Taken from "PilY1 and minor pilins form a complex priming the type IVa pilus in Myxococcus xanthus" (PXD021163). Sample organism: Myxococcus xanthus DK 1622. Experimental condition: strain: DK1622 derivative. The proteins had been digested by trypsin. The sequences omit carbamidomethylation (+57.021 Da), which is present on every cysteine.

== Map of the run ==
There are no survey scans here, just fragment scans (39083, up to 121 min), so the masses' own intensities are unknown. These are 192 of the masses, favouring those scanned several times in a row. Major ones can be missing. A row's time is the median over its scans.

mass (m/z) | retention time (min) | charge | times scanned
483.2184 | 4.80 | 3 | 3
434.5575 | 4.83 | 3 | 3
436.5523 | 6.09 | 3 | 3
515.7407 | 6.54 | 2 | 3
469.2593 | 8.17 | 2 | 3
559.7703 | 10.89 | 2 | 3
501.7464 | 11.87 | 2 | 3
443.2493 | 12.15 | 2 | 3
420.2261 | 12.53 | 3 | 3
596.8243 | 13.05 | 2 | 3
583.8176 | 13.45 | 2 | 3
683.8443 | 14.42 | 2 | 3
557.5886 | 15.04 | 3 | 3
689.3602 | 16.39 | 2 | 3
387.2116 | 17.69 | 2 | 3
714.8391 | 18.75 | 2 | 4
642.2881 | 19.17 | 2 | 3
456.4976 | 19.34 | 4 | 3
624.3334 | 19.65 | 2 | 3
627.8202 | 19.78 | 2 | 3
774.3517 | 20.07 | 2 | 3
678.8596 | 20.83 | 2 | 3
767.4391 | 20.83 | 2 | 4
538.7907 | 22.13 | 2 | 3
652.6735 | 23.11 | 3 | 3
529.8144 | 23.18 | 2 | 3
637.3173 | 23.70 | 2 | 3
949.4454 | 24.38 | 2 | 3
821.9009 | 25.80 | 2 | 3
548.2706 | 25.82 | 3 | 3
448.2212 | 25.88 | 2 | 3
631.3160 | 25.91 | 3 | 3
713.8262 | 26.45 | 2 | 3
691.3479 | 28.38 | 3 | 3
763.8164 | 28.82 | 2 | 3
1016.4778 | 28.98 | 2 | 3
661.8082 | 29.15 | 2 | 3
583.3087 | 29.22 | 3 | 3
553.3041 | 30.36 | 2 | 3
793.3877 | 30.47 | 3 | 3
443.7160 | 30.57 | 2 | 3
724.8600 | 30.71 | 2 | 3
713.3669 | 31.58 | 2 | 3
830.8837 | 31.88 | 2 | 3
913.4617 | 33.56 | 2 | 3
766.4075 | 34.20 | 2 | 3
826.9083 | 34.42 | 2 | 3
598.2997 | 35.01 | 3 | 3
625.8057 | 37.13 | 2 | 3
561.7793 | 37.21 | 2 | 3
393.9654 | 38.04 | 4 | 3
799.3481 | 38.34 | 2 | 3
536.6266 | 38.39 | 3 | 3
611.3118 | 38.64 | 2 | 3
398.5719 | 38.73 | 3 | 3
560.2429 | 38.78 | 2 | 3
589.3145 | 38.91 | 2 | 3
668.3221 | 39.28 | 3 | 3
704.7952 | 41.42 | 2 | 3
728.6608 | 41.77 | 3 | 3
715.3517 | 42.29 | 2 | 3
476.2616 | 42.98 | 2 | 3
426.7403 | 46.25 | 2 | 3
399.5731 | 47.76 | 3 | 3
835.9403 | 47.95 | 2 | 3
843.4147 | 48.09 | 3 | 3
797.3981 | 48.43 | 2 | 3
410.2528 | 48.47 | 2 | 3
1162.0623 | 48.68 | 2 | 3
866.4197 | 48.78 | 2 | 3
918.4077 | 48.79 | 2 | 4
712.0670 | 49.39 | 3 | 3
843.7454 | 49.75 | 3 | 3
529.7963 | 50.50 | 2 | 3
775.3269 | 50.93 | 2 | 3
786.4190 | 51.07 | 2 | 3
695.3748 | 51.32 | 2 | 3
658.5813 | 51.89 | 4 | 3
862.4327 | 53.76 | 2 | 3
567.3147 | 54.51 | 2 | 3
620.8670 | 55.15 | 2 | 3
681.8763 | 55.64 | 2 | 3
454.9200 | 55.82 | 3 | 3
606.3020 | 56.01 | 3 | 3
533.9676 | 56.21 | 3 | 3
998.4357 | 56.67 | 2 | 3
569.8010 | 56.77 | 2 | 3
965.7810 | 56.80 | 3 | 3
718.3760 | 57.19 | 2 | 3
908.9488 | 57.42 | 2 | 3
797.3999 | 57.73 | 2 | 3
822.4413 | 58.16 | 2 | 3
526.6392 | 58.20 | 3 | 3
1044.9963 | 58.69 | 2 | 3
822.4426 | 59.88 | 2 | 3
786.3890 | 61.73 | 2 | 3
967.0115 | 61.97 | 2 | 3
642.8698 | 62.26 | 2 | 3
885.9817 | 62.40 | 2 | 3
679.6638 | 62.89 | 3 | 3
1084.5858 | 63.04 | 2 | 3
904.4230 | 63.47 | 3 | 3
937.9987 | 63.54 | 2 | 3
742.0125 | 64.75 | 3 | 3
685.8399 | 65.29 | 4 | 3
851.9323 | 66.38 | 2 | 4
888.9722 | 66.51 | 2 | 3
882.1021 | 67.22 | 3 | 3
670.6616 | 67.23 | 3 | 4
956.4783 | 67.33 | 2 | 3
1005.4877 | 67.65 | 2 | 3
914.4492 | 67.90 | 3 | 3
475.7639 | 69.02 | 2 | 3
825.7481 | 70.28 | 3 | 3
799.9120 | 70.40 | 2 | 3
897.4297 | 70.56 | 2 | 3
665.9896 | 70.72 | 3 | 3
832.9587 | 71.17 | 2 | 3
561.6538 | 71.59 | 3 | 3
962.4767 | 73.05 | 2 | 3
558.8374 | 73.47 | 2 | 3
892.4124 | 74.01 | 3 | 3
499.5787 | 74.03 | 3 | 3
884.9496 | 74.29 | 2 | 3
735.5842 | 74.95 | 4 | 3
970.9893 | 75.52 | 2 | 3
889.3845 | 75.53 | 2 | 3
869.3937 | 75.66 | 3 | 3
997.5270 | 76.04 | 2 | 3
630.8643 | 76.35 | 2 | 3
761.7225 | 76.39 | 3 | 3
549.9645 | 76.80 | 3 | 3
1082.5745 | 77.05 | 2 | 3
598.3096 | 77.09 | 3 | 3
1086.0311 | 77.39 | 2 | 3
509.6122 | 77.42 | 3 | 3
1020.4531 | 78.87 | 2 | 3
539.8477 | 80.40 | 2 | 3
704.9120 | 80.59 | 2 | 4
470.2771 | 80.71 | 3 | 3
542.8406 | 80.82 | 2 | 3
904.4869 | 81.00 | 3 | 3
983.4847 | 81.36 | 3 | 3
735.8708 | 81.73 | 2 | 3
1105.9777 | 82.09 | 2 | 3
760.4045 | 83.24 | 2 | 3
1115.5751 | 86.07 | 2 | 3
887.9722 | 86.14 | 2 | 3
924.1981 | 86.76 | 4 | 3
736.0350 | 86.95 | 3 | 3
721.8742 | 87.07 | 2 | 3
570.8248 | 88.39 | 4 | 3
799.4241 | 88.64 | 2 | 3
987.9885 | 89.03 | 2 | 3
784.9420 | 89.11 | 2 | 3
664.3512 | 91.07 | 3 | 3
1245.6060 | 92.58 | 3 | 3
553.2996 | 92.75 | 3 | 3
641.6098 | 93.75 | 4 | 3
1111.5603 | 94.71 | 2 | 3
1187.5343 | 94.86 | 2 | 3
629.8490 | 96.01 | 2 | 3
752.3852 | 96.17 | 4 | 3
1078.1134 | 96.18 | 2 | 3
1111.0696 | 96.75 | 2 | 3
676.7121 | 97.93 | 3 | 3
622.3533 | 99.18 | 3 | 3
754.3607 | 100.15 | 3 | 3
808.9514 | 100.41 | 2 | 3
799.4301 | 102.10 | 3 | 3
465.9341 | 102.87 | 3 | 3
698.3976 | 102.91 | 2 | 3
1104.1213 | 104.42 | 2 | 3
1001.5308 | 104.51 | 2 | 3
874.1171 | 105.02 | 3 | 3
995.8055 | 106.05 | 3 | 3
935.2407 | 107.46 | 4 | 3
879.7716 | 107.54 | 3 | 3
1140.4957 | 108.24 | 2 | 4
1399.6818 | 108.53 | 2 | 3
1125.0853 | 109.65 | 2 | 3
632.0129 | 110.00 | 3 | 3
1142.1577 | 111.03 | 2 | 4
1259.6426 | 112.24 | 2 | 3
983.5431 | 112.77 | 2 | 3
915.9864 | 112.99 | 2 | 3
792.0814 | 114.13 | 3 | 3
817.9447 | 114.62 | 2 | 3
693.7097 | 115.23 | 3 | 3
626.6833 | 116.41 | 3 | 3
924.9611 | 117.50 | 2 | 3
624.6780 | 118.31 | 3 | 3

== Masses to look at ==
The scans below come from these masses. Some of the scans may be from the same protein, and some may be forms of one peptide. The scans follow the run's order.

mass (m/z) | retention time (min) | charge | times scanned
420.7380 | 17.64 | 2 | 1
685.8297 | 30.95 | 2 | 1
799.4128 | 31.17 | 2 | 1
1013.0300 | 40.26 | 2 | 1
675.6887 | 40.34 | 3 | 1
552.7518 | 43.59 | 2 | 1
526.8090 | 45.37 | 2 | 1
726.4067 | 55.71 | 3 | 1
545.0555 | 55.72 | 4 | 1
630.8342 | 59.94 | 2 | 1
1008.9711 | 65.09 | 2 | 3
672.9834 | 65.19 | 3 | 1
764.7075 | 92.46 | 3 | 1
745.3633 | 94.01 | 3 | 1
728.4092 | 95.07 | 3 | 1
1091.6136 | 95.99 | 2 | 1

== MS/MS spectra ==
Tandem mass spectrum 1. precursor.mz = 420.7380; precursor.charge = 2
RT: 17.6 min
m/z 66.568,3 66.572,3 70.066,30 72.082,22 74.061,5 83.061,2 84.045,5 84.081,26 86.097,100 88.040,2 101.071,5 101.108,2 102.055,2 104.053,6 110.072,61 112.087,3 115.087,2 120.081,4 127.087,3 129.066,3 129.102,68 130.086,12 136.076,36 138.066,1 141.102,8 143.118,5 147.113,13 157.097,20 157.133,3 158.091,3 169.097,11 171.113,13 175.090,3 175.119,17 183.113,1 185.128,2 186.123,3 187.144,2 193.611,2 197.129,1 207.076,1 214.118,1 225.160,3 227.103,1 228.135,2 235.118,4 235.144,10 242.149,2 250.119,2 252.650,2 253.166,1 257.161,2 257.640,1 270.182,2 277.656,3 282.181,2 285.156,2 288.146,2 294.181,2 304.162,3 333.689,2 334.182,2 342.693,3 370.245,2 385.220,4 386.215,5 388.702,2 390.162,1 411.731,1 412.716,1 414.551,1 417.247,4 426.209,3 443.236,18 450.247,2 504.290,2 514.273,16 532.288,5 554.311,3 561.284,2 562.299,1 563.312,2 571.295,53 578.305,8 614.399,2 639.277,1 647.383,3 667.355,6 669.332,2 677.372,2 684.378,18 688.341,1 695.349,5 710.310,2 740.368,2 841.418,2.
Putative IDs:
* GVLGAGPNR (confidence 0.99)
From: Phosphoglucomutase/phosphomannomutase (MXAN_5717, Q1D0G8)
Ion assignments: 70.066 -> immonium P; 72.082 -> immonium V; 86.097 -> immonium L/I; 101.071 -> int GA-CO; 112.087 -> immonium R-NH3; 129.066 -> int GA; 129.102 -> a2; 143.118 -> int LG-CO; 157.097 -> b2; 158.091 -> y1-NH3; 171.113 -> int LG; 175.119 -> y1; 242.149 -> int LGA; 257.640 -> y5²⁺; 270.182 -> b3; 334.182 -> y7-NH3²⁺; 342.693 -> y7²⁺; 386.215 -> y3; 411.731 -> precursor-H2O²⁺; 426.209 -> y4-NH3; 443.236 -> y4; 514.273 -> y5; 571.295 -> y6; 667.355 -> y7-NH3; 684.378 -> y7

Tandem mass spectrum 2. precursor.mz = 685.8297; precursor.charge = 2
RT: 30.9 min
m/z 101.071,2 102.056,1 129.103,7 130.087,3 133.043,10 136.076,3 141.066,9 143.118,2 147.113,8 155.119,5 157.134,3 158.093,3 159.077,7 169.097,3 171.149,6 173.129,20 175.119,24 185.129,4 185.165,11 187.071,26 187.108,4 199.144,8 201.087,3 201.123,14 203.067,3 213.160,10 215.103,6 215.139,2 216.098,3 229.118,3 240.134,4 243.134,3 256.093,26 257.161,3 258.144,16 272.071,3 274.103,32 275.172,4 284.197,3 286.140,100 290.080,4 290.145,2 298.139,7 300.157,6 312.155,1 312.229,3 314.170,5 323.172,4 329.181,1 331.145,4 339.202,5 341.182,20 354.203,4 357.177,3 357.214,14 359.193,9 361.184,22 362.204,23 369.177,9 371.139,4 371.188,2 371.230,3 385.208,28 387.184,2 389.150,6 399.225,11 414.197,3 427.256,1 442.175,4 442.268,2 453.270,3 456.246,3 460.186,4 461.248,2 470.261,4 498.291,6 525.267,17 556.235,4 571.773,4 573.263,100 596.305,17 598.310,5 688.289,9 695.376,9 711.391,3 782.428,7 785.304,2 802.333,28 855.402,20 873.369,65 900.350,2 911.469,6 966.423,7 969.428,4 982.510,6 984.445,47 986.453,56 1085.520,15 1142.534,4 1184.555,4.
Putative IDs:
* ADVVLANDPDADR (confidence 0.99)
From: Phosphoglucomutase/phosphomannomutase (MXAN_5717, Q1D0G8)
Ion assignments: 157.134 -> int LA-CO; 158.093 -> y1-NH3; 159.077 -> a2; 171.149 -> int VV-CO; 175.119 -> y1; 185.129 -> int LA; 185.165 -> int VL-CO; 187.071 -> b2; 187.108 -> int DV-CO; 199.144 -> int VV; 213.160 -> int VL; 215.103 -> int DV; 258.144 -> a3; 284.197 -> int VLA; 286.140 -> b3; 290.145 -> y2; 312.229 -> int VVL; 314.170 -> int DVV; 357.214 -> a4; 361.184 -> y3; 385.208 -> b4; 414.197 -> int LAND; 427.256 -> int DVVL; 498.291 -> b5; 556.235 -> y5-NH3; 573.263 -> y5; 688.289 -> y6; 785.304 -> y7-NH3; 802.333 -> y7; 873.369 -> y8; 969.428 -> y9-NH3; 986.453 -> y9; 1085.520 -> y10
Apparently also in the isolation window: ADSIECVAYSQK/2 at m/z 685.82, with 147.113 -> y1; 274.103 -> b3; 275.172 -> y2; 362.204 -> y3; 525.267 -> y4; 596.305 -> y5; 695.376 -> y6; 855.402 -> y7; 984.445 -> y8; 1184.555 -> y10

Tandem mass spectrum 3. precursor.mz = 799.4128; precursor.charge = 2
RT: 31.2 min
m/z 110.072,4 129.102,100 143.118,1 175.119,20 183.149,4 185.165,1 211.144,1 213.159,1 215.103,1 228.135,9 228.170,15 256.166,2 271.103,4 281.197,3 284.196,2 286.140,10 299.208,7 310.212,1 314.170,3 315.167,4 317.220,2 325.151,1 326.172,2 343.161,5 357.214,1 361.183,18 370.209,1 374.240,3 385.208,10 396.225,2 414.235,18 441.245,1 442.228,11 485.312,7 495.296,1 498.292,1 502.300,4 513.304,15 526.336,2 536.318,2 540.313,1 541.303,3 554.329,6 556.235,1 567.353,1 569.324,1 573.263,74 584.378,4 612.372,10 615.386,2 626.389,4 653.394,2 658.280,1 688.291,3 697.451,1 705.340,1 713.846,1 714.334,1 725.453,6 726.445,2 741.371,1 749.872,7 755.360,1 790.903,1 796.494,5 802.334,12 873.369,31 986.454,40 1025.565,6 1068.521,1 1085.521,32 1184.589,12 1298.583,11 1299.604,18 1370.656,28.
Against scan 2, the neutral mass is about 227.17 Da heavier. The peaks in common include that scan's y1, y3, y5, y6, y7, y8, y9 and y10. Shifted by that mass: that scan's b2 to 414.235 (b4 here), b3 to 513.304 (b5 here), b4 to 612.372 (b6 here), b5 to 725.453 (b7 here).
Putative IDs:
* VKADVVLANDPDADR (confidence 0.99)
From: Phosphoglucomutase/phosphomannomutase (MXAN_5717, Q1D0G8)
Ion assignments: 175.119 -> y1; 185.165 -> int VL-CO; 211.144 -> b2-NH3; 213.159 -> int VL; 215.103 -> int DV; 228.170 -> b2; 281.197 -> b3-H2O; 284.196 -> int VLA; 286.140 -> int ADV; 299.208 -> b3; 314.170 -> int DVV; 315.167 -> int KAD; 361.183 -> y3; 385.208 -> int ADVV; 396.225 -> b4-H2O; 414.235 -> b4; 485.312 -> a5; 495.296 -> b5-H2O; 513.304 -> b5; 556.235 -> y5-NH3; 573.263 -> y5; 584.378 -> a6; 612.372 -> b6; 688.291 -> y6; 725.453 -> b7; 741.371 -> y14-NH3²⁺; 749.872 -> y14²⁺; 790.903 -> precursor-NH3²⁺; 796.494 -> b8; 802.334 -> y7; 873.369 -> y8; 986.454 -> y9; 1025.565 -> b10; 1085.521 -> y10; 1184.589 -> y11; 1370.656 -> y13

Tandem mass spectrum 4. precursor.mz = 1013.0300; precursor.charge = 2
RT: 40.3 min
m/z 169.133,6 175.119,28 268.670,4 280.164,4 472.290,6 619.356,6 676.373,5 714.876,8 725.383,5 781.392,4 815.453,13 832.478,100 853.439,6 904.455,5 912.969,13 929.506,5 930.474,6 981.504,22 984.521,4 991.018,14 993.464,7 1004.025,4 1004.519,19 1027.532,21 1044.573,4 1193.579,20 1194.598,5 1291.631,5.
Putative IDs:
* VTPVAEQQQPDGRFPTVR (confidence 0.99)
From: Phosphoglucomutase/phosphomannomutase (MXAN_5717, Q1D0G8)
Ion assignments: 175.119 -> y1; 280.164 -> b3-H2O; 472.290 -> y4; 619.356 -> y5; 714.876 -> y12²⁺; 725.383 -> b7; 815.453 -> y7-NH3; 832.478 -> y7; 853.439 -> b8; 904.455 -> y16-NH3²⁺; 912.969 -> y16²⁺; 929.506 -> y8-H2O; 930.474 -> y8-NH3; 981.504 -> b9; 1004.025 -> precursor-H2O²⁺; 1004.519 -> precursor-NH3²⁺; 1027.532 -> y9-NH3; 1044.573 -> y9; 1193.579 -> b11

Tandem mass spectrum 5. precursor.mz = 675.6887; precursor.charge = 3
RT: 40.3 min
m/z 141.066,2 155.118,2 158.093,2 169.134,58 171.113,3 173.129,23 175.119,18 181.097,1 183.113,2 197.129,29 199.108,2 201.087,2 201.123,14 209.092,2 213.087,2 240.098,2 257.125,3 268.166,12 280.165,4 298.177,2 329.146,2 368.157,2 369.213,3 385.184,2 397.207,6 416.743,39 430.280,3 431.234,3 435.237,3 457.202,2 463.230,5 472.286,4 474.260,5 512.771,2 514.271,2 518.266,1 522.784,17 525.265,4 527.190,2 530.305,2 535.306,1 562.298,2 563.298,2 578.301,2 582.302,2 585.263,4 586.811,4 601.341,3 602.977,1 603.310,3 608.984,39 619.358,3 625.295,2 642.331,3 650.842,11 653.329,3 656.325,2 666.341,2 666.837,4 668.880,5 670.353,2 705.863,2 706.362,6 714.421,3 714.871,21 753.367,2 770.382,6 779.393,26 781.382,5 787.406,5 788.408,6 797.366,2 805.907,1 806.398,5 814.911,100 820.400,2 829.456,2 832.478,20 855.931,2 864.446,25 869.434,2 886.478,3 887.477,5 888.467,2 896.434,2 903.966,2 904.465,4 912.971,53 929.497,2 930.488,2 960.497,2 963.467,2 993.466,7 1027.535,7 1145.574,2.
The same neutral mass as scan 4, in a different charge state and at about the same time. The peaks in common include that scan's y1, y4, y5, y7, y12²⁺ and y16²⁺.
Putative IDs:
* VTPVAEQQQPDGRFPTVR (confidence 0.99)
From: Phosphoglucomutase/phosphomannomutase (MXAN_5717, Q1D0G8)
Ion assignments: 158.093 -> y1-NH3; 169.134 -> int PV-CO; 171.113 -> int VA; 173.129 -> a2; 175.119 -> y1; 181.097 -> int TP-H2O; 183.113 -> b2-H2O; 197.129 -> int PV; 199.108 -> int TP; 201.087 -> int AE; 201.123 -> b2; 213.087 -> int PD; 257.125 -> int QQ; 268.166 -> int PVA; 280.165 -> b3-H2O; 298.177 -> b3; 329.146 -> int AEQ; 369.213 -> int TPVA; 385.184 -> int QQQ; 397.207 -> int PVAE; 416.743 -> y7²⁺; 457.202 -> int AEQQ; 472.286 -> y4; 474.260 -> y8²⁺; 514.271 -> y9-NH3²⁺; 522.784 -> y9²⁺; 525.265 -> int PVAEQ; 578.301 -> y10-NH3²⁺; 586.811 -> y10²⁺; 601.341 -> y5-H2O; 608.984 -> y16³⁺; 619.358 -> y5; 642.331 -> y11-NH3²⁺; 650.842 -> y11²⁺; 653.329 -> int PVAEQQ; 705.863 -> y12-H2O²⁺; 706.362 -> y12-NH3²⁺; 714.871 -> y12²⁺; 770.382 -> y13-H2O²⁺; 779.393 -> y13²⁺; 805.907 -> y14-H2O²⁺; 806.398 -> y14-NH3²⁺; 814.911 -> y14²⁺; 832.478 -> y7; 855.931 -> y15-NH3²⁺; 864.446 -> y15²⁺; 903.966 -> y16-H2O²⁺; 904.465 -> y16-NH3²⁺; 912.971 -> y16²⁺; 929.497 -> y8-H2O; 930.488 -> y8-NH3; 1027.535 -> y9-NH3

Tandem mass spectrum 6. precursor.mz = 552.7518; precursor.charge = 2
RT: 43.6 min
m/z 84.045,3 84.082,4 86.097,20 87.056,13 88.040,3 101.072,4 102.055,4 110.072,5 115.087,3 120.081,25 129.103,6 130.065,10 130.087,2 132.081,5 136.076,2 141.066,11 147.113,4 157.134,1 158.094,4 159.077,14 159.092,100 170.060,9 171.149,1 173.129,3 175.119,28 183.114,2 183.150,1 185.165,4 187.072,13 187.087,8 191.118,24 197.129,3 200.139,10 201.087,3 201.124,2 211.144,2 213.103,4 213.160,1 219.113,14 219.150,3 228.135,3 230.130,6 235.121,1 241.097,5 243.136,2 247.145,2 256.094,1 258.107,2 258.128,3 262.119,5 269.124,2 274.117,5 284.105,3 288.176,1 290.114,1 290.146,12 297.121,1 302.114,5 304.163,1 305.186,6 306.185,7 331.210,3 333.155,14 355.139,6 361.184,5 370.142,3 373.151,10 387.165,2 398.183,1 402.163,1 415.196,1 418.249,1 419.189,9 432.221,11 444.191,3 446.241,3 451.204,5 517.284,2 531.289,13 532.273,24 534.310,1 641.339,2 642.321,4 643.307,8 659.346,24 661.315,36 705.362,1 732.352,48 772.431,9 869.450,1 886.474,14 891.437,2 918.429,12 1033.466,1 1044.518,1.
Putative IDs:
* ADWAELEDR (confidence 0.99)
From: Phosphoglucomutase/phosphomannomutase (MXAN_5717, Q1D0G8)
Ion assignments: 84.045 -> immonium E-H2O; 86.097 -> immonium L/I; 88.040 -> immonium D; 102.055 -> immonium E; 158.094 -> y1-NH3; 159.077 -> a2; 159.092 -> immonium W; 175.119 -> y1; 187.072 -> b2; 201.087 -> int AE; 243.136 -> int EL; 258.128 -> y4-NH3²⁺; 274.117 -> int DW-CO; 290.146 -> y2; 302.114 -> int DW; 355.139 -> b3-H2O; 373.151 -> b3; 387.165 -> int WAE; 402.163 -> y3-NH3; 419.189 -> y3; 444.191 -> b4; 451.204 -> y7-NH3²⁺; 532.273 -> y4; 643.307 -> y5-H2O; 661.315 -> y5; 732.352 -> y6; 918.429 -> y7; 1033.466 -> y8
Apparently also in the isolation window: AFNIQVAGER/2 at m/z 552.79, with 219.113 -> b2; 304.163 -> y2; 333.155 -> b3; 361.184 -> y3; 432.221 -> y4; 446.241 -> b4; 531.289 -> y5; 659.346 -> y6; 772.431 -> y7; 886.474 -> y8

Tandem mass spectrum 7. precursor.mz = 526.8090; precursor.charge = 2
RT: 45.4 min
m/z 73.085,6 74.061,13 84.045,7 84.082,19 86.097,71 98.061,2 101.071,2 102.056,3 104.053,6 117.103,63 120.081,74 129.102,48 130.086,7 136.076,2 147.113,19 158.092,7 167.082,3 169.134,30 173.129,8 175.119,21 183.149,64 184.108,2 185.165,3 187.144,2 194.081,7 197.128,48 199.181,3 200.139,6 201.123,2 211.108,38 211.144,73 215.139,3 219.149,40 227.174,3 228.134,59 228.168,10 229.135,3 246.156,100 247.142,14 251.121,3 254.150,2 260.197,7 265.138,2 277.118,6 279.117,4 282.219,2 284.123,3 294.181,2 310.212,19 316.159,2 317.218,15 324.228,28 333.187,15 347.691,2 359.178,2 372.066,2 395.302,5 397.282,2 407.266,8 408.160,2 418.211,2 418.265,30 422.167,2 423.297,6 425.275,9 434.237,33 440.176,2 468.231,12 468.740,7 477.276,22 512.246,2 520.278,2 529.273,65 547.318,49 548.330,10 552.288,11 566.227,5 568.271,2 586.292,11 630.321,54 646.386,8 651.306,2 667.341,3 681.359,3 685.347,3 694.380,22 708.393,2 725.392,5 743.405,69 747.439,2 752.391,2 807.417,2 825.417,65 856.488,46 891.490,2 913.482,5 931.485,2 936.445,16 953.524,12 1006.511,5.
Putative IDs:
* VPLLTPADAR (confidence 0.99)
From: Phosphoglucomutase/phosphomannomutase (MXAN_5717, Q1D0G8)
Ion assignments: 74.061 -> immonium T; 86.097 -> immonium L/I; 158.092 -> y1-NH3; 169.134 -> a2; 175.119 -> y1; 197.128 -> b2; 246.156 -> y2; 265.138 -> y5²⁺; 282.219 -> a3; 284.123 -> int PAD; 310.212 -> b3; 324.228 -> int PLL; 395.302 -> a4; 423.297 -> b4; 425.275 -> int PLLT; 477.276 -> y9²⁺; 512.246 -> y5-NH3; 529.273 -> y5; 630.321 -> y6; 725.392 -> y7-H2O; 743.405 -> y7; 856.488 -> y8
Apparently also in the isolation window: VQMFETGIK/2 at m/z 526.78, with 147.113 -> y1; 228.134 -> b2; 260.197 -> y2; 317.218 -> y3; 418.265 -> y4; 694.380 -> y6; 825.417 -> y7

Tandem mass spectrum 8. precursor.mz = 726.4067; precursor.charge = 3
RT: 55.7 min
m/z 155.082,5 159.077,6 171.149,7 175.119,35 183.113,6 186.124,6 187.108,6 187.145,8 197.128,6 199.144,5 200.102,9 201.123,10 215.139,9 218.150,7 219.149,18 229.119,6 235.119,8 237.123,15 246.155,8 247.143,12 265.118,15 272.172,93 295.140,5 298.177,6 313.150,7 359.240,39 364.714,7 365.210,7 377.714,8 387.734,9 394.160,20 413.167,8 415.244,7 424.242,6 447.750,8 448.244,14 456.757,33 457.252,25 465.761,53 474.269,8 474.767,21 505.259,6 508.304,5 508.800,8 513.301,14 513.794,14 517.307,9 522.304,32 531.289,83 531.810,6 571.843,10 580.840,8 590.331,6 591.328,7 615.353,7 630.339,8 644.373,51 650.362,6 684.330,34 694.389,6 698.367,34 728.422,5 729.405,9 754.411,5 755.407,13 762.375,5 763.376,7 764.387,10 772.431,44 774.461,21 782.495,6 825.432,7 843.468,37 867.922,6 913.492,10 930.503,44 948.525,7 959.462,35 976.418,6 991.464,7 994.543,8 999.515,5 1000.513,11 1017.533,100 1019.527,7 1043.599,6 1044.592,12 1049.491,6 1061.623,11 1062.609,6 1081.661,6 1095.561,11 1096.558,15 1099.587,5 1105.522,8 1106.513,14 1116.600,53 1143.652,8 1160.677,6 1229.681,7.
Putative IDs:
* QGKPHVVTTIVSSAQLGDIAR (confidence 0.99)
From: Phosphoglucomutase/phosphomannomutase (MXAN_5717, Q1D0G8)
Ion assignments: 159.077 -> int SA; 171.149 -> int VV-CO; 175.119 -> y1; 183.113 -> int VT-H2O; 186.124 -> int GK; 187.108 -> int VS; 187.145 -> int TI-CO; 197.128 -> int TI-H2O; 199.144 -> int VV; 200.102 -> int AQ; 201.123 -> int VT; 215.139 -> int TI; 229.119 -> int DI; 235.119 -> int PH; 246.155 -> y2; 359.240 -> y3; 364.714 -> b7-H2O²⁺; 365.210 -> b7-NH3²⁺; 377.714 -> y7-H2O²⁺; 424.242 -> b8²⁺; 474.269 -> y4; 474.767 -> b9²⁺; 522.304 -> b10-H2O²⁺; 531.289 -> y5; 571.843 -> b11-H2O²⁺; 580.840 -> b11²⁺; 615.353 -> y12²⁺; 630.339 -> b6-NH3; 644.373 -> y6; 694.389 -> b14-H2O²⁺; 728.422 -> b7-H2O; 729.405 -> b7-NH3; 755.407 -> y7-NH3; 772.431 -> y7; 843.468 -> y8; 930.503 -> y9; 948.525 -> b9; 999.515 -> y10-H2O; 1000.513 -> y10-NH3; 1017.533 -> y10; 1043.599 -> b10-H2O; 1044.592 -> b10-NH3; 1116.600 -> y11; 1143.652 -> b11-NH3; 1160.677 -> b11; 1229.681 -> y12

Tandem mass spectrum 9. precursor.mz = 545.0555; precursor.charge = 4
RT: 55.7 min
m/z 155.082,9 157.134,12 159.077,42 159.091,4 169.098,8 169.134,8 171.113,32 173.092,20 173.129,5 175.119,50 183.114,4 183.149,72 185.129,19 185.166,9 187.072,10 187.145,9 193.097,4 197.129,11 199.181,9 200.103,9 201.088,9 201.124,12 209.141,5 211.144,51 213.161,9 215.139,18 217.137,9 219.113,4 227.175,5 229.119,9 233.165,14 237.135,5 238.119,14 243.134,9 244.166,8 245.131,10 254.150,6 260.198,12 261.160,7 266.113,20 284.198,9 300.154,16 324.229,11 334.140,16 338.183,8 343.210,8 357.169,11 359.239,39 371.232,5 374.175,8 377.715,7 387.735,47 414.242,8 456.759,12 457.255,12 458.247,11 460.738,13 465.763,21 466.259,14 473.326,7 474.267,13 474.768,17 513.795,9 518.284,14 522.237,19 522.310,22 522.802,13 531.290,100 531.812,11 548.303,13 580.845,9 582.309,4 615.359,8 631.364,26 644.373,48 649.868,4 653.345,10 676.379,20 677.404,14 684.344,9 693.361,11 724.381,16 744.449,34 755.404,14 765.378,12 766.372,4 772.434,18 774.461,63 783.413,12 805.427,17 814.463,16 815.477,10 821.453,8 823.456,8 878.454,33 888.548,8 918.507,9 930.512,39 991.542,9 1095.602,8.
The same neutral mass as scan 8, in a different charge state and at about the same time. Shared peaks include that scan's b11²⁺, y1, y3, y4, y5, y6, y7 and y9.
Putative IDs:
* QGKPHVVTTIVSSAQLGDIAR (confidence 0.99)
From: Phosphoglucomutase/phosphomannomutase (MXAN_5717, Q1D0G8)
Ion assignments: 175.119 -> y1; 300.154 -> int DIA; 359.239 -> y3; 377.715 -> y7-H2O²⁺; 465.763 -> y9²⁺; 466.259 -> b9-NH3²⁺; 474.267 -> y4; 474.768 -> b9²⁺; 522.310 -> b10-H2O²⁺; 522.802 -> b10-NH3²⁺; 531.290 -> y5; 548.303 -> b5; 580.845 -> b11²⁺; 615.359 -> b12-H2O²⁺; 644.373 -> y6; 755.404 -> y7-NH3; 772.434 -> y7; 930.512 -> y9

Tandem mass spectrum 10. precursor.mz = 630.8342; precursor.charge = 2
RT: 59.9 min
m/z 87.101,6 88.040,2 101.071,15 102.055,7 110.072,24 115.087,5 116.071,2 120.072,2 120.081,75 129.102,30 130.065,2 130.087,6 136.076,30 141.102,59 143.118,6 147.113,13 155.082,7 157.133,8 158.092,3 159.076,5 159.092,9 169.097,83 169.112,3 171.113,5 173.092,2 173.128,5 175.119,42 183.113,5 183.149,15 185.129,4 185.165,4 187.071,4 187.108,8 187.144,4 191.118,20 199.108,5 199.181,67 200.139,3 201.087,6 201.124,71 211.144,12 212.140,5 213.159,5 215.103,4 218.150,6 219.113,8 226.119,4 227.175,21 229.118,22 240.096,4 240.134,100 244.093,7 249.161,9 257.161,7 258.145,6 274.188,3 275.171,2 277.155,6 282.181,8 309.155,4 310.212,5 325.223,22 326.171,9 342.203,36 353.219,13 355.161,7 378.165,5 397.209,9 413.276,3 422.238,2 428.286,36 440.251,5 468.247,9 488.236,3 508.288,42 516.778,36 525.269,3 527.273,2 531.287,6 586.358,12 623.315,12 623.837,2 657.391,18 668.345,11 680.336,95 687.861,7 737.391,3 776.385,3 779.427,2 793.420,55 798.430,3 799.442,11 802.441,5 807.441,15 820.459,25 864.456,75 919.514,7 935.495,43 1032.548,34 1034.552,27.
Putative IDs:
* DLPAAIGDAYVR (confidence 0.99)
From: Phosphoglucomutase/phosphomannomutase (MXAN_5717, Q1D0G8)
Ion assignments: 88.040 -> a1; 136.076 -> immonium Y; 158.092 -> y1-NH3; 175.119 -> y1; 201.124 -> a2; 229.118 -> b2; 240.134 -> int PAA; 244.093 -> int GDA; 257.161 -> y2-NH3; 274.188 -> y2; 282.181 -> int LPA; 326.171 -> b3; 353.219 -> int LPAA; 397.209 -> b4; 440.251 -> a5; 468.247 -> b5; 508.288 -> y4; 516.778 -> y10²⁺; 525.269 -> int PAAIGD; 623.315 -> y5; 680.336 -> y6; 793.420 -> y7; 864.456 -> y8; 935.495 -> y9; 1032.548 -> y10

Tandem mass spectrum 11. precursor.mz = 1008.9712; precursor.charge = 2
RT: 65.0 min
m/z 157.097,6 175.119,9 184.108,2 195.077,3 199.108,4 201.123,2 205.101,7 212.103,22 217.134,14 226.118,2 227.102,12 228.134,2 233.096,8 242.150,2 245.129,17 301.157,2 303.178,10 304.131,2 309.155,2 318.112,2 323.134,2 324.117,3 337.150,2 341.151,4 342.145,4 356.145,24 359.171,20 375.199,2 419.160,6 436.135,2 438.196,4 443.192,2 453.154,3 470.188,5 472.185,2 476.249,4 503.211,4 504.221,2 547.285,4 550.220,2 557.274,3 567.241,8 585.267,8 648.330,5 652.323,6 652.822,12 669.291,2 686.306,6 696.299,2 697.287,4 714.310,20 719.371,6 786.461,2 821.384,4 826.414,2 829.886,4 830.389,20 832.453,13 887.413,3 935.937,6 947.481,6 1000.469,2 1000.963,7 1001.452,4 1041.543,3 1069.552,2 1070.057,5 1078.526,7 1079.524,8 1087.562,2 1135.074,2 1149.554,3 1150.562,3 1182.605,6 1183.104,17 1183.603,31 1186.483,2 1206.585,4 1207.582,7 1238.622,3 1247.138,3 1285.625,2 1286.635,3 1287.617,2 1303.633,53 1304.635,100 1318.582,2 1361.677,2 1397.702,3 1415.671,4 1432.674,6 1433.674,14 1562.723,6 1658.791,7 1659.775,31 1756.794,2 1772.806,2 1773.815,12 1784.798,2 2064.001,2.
Putative IDs:
* FPNPEEPGAMDLATATAER (confidence 0.99)
From: Phosphoglucomutase/phosphomannomutase (MXAN_5717, Q1D0G8)
Ion assignments: 175.119 -> y1; 217.134 -> a2; 226.118 -> int PGA; 245.129 -> b2; 309.155 -> int PNP; 318.112 -> int AMD; 342.145 -> b3-NH3; 356.145 -> int PEE; 359.171 -> b3; 375.199 -> y3; 438.196 -> int PNPE; 470.188 -> int NPEE; 472.185 -> int PGAMD; 476.249 -> y4; 547.285 -> y5; 557.274 -> a5; 567.241 -> int PNPEE; 585.267 -> b5; 648.330 -> y6; 652.323 -> y13²⁺; 696.299 -> b6-H2O; 697.287 -> b6-NH3; 714.310 -> b6; 719.371 -> y7; 821.384 -> y16-NH3²⁺; 829.886 -> y16²⁺; 832.453 -> y8; 947.481 -> y9; 1000.469 -> precursor-NH3²⁺; 1078.526 -> y10; 1079.524 -> y10 iso1; 1149.554 -> y11; 1150.562 -> y11 iso1; 1206.585 -> y12; 1285.625 -> y13-H2O; 1303.633 -> y13; 1432.674 -> y14; 1658.791 -> y16; 1772.806 -> y17

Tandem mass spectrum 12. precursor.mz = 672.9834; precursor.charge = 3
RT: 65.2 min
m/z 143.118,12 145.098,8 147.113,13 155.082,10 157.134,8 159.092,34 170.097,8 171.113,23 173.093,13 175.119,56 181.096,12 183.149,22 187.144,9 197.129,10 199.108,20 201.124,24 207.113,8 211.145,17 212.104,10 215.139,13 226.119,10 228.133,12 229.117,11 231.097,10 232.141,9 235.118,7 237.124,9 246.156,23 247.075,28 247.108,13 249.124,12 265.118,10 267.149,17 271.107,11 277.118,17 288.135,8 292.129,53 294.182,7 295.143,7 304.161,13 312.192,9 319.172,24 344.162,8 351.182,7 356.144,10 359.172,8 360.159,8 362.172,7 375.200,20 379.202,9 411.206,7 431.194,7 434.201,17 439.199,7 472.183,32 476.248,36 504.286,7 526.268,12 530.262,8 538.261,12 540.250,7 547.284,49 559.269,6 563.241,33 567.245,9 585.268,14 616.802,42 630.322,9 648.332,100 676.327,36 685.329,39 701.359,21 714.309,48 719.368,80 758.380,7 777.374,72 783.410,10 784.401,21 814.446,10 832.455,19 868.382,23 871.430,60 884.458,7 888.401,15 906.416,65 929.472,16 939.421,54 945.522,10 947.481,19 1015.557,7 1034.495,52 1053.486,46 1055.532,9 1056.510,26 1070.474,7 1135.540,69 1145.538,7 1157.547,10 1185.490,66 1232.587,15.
The same neutral mass as scan 11, in a different charge state and at about the same time. Shared peaks include scan 11's y1, y3, y4, y5, y6, y7, y8 and y9.
Putative IDs:
* FPNPEEPGAMDLATATAER (confidence 0.99)
From: Phosphoglucomutase/phosphomannomutase (MXAN_5717, Q1D0G8)
Ion assignments: 175.119 -> y1; 226.119 -> int PGA; 304.161 -> y2; 351.182 -> y7-H2O²⁺; 356.144 -> int PEE; 359.172 -> b3; 360.159 -> int MDL; 375.200 -> y3; 431.194 -> int AMDL; 439.199 -> b4-NH3; 472.183 -> int PGAMD; 476.248 -> y4; 530.262 -> y5-NH3; 547.284 -> y5; 567.245 -> int PNPEE; 585.268 -> b5; 630.322 -> y6-H2O; 648.332 -> y6; 701.359 -> y7-H2O; 714.309 -> b6; 719.368 -> y7; 814.446 -> y8-H2O; 832.455 -> y8; 868.382 -> b8; 929.472 -> y9-H2O; 939.421 -> b9; 947.481 -> y9; 1185.490 -> b11
Apparently also in the isolation window: WTGDTSGIFTMK/2 at m/z 672.32, with 147.113 -> y1; 288.135 -> b2; 379.202 -> y3; 526.268 -> y4; 783.410 -> y7; 884.458 -> y8; 1056.510 -> y10; 1157.547 -> y11

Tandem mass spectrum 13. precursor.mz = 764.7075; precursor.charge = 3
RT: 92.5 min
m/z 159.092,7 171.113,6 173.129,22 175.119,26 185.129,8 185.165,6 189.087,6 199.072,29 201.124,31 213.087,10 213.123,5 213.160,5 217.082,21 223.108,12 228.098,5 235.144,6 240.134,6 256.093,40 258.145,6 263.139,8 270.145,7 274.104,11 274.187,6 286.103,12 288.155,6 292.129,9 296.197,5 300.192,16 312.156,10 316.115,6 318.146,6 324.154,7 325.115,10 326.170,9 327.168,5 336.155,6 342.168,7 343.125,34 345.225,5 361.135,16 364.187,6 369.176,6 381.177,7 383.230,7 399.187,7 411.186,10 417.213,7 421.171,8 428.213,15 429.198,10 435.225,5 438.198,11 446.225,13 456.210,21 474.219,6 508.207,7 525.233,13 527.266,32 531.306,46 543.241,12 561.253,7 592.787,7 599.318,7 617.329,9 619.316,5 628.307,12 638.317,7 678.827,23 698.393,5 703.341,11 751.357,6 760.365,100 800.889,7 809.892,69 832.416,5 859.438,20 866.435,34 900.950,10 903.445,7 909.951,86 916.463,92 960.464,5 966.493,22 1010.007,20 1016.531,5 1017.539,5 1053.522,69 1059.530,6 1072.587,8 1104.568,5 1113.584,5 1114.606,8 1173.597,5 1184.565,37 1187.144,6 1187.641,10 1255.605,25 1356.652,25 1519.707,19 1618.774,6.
Putative IDs:
* GSESLSIVYTAMHGVGGDWAVR (confidence 0.99)
From: Phosphoglucomutase/phosphomannomutase (MXAN_5717, Q1D0G8)
Ion assignments: 159.092 -> immonium W; 171.113 -> int AV; 173.129 -> int SL-CO; 175.119 -> y1; 185.165 -> int IV-CO; 189.087 -> int SE-CO; 199.072 -> int SE-H2O; 201.124 -> int SL; 213.160 -> int IV; 217.082 -> int SE; 235.144 -> int VY-CO; 256.093 -> b3-H2O; 263.139 -> int VY; 270.145 -> int SLS-H2O; 274.104 -> b3; 274.187 -> y2; 288.155 -> int SLS; 300.192 -> int SIV; 318.146 -> int YTA-H2O; 336.155 -> int YTA; 343.125 -> b4-H2O; 345.225 -> y3; 361.135 -> b4; 364.187 -> int VYT; 435.225 -> int VYTA; 446.225 -> a5; 456.210 -> b5-H2O; 474.219 -> b5; 527.266 -> y10²⁺; 531.306 -> y4; 543.241 -> b6-H2O; 561.253 -> b6; 592.787 -> y11²⁺; 628.307 -> y12²⁺; 678.827 -> y13²⁺; 751.357 -> y14-H2O²⁺; 760.365 -> y7; 800.889 -> y15-H2O²⁺; 809.892 -> y15²⁺; 859.438 -> y8; 866.435 -> y16²⁺; 900.950 -> y17-H2O²⁺; 909.951 -> y17²⁺; 916.463 -> y9; 966.493 -> y18²⁺; 1010.007 -> y19²⁺; 1053.522 -> y10; 1184.565 -> y11; 1255.605 -> y12; 1356.652 -> y13; 1519.707 -> y14; 1618.774 -> y15

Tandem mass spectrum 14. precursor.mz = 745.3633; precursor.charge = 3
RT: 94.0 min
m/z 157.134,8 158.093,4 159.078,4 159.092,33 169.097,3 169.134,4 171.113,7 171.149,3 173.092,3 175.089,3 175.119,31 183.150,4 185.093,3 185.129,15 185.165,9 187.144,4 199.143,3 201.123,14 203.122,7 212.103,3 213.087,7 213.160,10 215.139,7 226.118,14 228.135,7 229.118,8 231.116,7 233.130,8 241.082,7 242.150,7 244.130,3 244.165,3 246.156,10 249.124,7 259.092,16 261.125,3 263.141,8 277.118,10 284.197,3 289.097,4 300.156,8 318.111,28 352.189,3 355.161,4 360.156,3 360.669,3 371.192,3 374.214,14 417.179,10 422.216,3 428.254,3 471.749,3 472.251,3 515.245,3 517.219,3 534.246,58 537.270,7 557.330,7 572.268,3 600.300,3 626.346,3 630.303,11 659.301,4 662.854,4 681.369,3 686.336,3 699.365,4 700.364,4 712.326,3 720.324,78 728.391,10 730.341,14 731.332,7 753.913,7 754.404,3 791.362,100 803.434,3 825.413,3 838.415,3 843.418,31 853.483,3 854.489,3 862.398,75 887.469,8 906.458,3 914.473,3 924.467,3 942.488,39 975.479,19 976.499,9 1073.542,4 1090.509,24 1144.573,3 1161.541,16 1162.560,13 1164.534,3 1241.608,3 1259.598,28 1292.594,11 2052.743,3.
Putative IDs:
* DKDGVGSALVMADLAAWCQAR (confidence 0.99)
From: Phosphoglucomutase/phosphomannomutase (MXAN_5717, Q1D0G8)
Ion assignments: 157.134 -> int AL-CO; 158.093 -> y1-NH3; 159.078 -> int SA; 159.092 -> immonium W; 175.119 -> y1; 185.129 -> int AL; 185.165 -> int LV-CO; 201.123 -> int DL-CO; 203.122 -> int VM-CO; 213.160 -> int LV; 226.118 -> b2-H2O; 229.118 -> int DL; 231.116 -> int VM; 244.130 -> b2; 246.156 -> y2; 249.124 -> b5-H2O²⁺; 284.197 -> int ALV; 289.097 -> int CQ; 300.156 -> int ADL; 318.111 -> int MAD; 360.669 -> y5²⁺; 371.192 -> int ADLA; 374.214 -> y3; 417.179 -> int VMAD; 422.216 -> b9²⁺; 471.749 -> b10²⁺; 472.251 -> b10²⁺ iso1; 515.245 -> b5; 517.219 -> y4-NH3; 534.246 -> y4; 537.270 -> b11²⁺; 572.268 -> b6; 630.303 -> b13²⁺; 659.301 -> b7; 712.326 -> b8-H2O; 720.324 -> y5; 730.341 -> b8; 791.362 -> y6; 825.413 -> b9-H2O; 843.418 -> b9; 862.398 -> y7; 924.467 -> b10-H2O; 942.488 -> b10; 975.479 -> y8; 1073.542 -> b11; 1090.509 -> y9; 1144.573 -> b12; 1161.541 -> y10; 1259.598 -> b13; 1292.594 -> y11

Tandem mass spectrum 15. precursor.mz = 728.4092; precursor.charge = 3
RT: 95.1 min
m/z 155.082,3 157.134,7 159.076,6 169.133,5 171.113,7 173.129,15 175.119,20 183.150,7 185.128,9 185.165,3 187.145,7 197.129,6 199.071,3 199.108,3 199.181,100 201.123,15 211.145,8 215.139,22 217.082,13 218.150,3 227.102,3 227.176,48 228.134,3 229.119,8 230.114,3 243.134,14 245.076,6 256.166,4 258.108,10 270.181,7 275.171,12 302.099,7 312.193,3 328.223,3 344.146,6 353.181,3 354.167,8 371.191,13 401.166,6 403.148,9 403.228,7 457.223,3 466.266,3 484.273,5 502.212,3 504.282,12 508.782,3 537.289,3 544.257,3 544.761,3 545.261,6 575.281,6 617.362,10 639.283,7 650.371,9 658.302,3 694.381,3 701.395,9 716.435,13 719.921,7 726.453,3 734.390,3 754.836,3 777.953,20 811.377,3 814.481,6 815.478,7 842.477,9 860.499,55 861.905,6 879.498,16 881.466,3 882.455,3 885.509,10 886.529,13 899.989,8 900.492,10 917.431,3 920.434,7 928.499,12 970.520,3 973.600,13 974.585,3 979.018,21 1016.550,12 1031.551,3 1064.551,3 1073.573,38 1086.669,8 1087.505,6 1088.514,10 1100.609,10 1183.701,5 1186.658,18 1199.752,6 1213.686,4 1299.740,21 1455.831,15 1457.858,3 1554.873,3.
Putative IDs:
* LLTGN(+0.98)EVGVLLGHYVLTQGAK (confidence 0.99)
From: Phosphoglucomutase/phosphomannomutase (MXAN_5717, Q1D0G8)
Ion assignments: 159.076 -> int TG; 171.113 -> int LG; 187.145 -> int LT-CO; 197.129 -> int LT-H2O; 199.181 -> a2; 201.123 -> y2-NH3; 215.139 -> int LT; 217.082 -> int N(+0.98)E-CO; 218.150 -> y2; 227.176 -> b2; 229.119 -> int EV; 230.114 -> int TQ; 245.076 -> int N(+0.98)E; 256.166 -> int VGV; 270.181 -> int GVL; 275.171 -> y3; 302.099 -> int GN(+0.98)E; 328.223 -> b3; 344.146 -> int N(+0.98)EV; 401.166 -> int GN(+0.98)EV; 403.148 -> int TGN(+0.98)E; 403.228 -> y4; 504.282 -> y5; 508.782 -> y9²⁺; 537.289 -> y10²⁺; 617.362 -> y6; 650.371 -> y12²⁺; 716.435 -> y7; 734.390 -> b14²⁺; 777.953 -> y15²⁺; 842.477 -> y16²⁺; 879.498 -> y8; 899.989 -> y17²⁺; 900.492 -> y17²⁺ iso1; 928.499 -> y18²⁺; 970.520 -> y19-NH3²⁺; 979.018 -> y19²⁺; 1016.550 -> y9; 1073.573 -> y10; 1186.658 -> y11; 1299.740 -> y12; 1455.831 -> y14

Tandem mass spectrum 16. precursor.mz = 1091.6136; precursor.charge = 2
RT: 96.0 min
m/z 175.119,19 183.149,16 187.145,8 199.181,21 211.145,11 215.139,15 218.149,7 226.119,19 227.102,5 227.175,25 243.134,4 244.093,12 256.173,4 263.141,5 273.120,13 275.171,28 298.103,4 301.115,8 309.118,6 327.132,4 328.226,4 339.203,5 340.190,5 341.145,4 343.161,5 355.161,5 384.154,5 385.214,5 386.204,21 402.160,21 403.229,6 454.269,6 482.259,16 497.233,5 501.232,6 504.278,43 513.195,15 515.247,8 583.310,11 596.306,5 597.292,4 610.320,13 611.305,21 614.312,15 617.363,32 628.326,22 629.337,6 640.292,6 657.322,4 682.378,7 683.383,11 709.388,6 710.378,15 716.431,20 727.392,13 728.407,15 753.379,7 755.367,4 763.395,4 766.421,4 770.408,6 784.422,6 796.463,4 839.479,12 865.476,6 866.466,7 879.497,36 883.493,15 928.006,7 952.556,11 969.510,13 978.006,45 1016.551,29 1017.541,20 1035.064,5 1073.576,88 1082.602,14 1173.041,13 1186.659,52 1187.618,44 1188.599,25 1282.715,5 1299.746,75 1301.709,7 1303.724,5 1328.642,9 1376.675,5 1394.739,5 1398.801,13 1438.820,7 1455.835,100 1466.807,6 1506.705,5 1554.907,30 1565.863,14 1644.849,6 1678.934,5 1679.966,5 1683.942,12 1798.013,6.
Relative to scan 15, the neutral mass is about 0.99 Da lighter. Recurring here: scan 15's y6, y7, y8, y9, y10, y11, y12 and y14. Shifted by that mass, divided by the ion's charge: that scan's y18²⁺ to 928.006.
Putative IDs:
* LLTGNEVGVLLGHYVLTQGAK (confidence 0.99)
From: Phosphoglucomutase/phosphomannomutase (MXAN_5717, Q1D0G8)
Ion assignments: 187.145 -> int LT-CO; 199.181 -> a2; 215.139 -> int LT; 218.149 -> y2; 227.175 -> b2; 244.093 -> int NE; 263.141 -> int YV; 273.120 -> int TGN; 275.171 -> y3; 301.115 -> int GNE; 328.226 -> b3; 343.161 -> int NEV; 386.204 -> y4-NH3; 402.160 -> int TGNE; 403.229 -> y4; 482.259 -> b5-NH3; 504.278 -> y5; 610.320 -> b6-H2O; 611.305 -> b6-NH3; 617.363 -> y6; 628.326 -> b6; 709.388 -> b7-H2O; 710.378 -> b7-NH3; 716.431 -> y7; 727.392 -> b7; 728.407 -> y14²⁺; 766.421 -> b8-H2O; 784.422 -> b8; 865.476 -> b9-H2O; 866.466 -> b9-NH3; 879.497 -> y8; 883.493 -> b9; 928.006 -> y18²⁺; 969.510 -> y19-H2O²⁺; 1016.551 -> y9; 1035.064 -> y20²⁺; 1073.576 -> y10; 1082.602 -> precursor-H2O²⁺; 1186.659 -> y11; 1282.715 -> y12-NH3; 1299.746 -> y12; 1303.724 -> b13; 1398.801 -> y13; 1438.820 -> y14-NH3; 1455.835 -> y14; 1466.807 -> b14; 1554.907 -> y15; 1565.863 -> b15; 1678.934 -> b16; 1683.942 -> y16; 1798.013 -> y17

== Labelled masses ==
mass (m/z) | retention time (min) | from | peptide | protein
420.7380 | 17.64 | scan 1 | GVLGAGPNR | Phosphoglucomutase/phosphomannomutase (Q1D0G8)
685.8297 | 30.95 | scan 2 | ADVVLANDPDADR | Phosphoglucomutase/phosphomannomutase (Q1D0G8)
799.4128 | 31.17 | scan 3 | VKADVVLANDPDADR | Phosphoglucomutase/phosphomannomutase (Q1D0G8)
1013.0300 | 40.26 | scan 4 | VTPVAEQQQPDGRFPTVR | Phosphoglucomutase/phosphomannomutase (Q1D0G8)
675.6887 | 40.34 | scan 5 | VTPVAEQQQPDGRFPTVR | Phosphoglucomutase/phosphomannomutase (Q1D0G8)
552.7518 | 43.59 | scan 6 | ADWAELEDR | Phosphoglucomutase/phosphomannomutase (Q1D0G8)
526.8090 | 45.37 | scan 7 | VPLLTPADAR | Phosphoglucomutase/phosphomannomutase (Q1D0G8)
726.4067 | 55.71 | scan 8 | QGKPHVVTTIVSSAQLGDIAR | Phosphoglucomutase/phosphomannomutase (Q1D0G8)
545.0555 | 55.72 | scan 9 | QGKPHVVTTIVSSAQLGDIAR | Phosphoglucomutase/phosphomannomutase (Q1D0G8)
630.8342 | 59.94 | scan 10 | DLPAAIGDAYVR | Phosphoglucomutase/phosphomannomutase (Q1D0G8)
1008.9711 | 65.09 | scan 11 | FPNPEEPGAMDLATATAER | Phosphoglucomutase/phosphomannomutase (Q1D0G8)
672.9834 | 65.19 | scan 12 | FPNPEEPGAMDLATATAER | Phosphoglucomutase/phosphomannomutase (Q1D0G8)
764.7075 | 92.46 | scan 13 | GSESLSIVYTAMHGVGGDWAVR | Phosphoglucomutase/phosphomannomutase (Q1D0G8)
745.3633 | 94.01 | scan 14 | DKDGVGSALVMADLAAWCQAR | Phosphoglucomutase/phosphomannomutase (Q1D0G8)
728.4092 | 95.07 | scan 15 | LLTGN(+0.98)EVGVLLGHYVLTQGAK | Phosphoglucomutase/phosphomannomutase (Q1D0G8)
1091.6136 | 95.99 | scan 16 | LLTGNEVGVLLGHYVLTQGAK | Phosphoglucomutase/phosphomannomutase (Q1D0G8)

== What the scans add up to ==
- Scans 1, 2, 3, 4, 5, 6, 7, 8, 9, 10, 11, 12, 13, 14, 15 and 16: 12 peptides of Phosphoglucomutase/phosphomannomutase (MXAN_5717, Q1D0G8). These scans cover residues 33-41, 55-63, 190-199, 206-217, 228-249, 259-310, 324-365 and 414-434 of its 575 residues.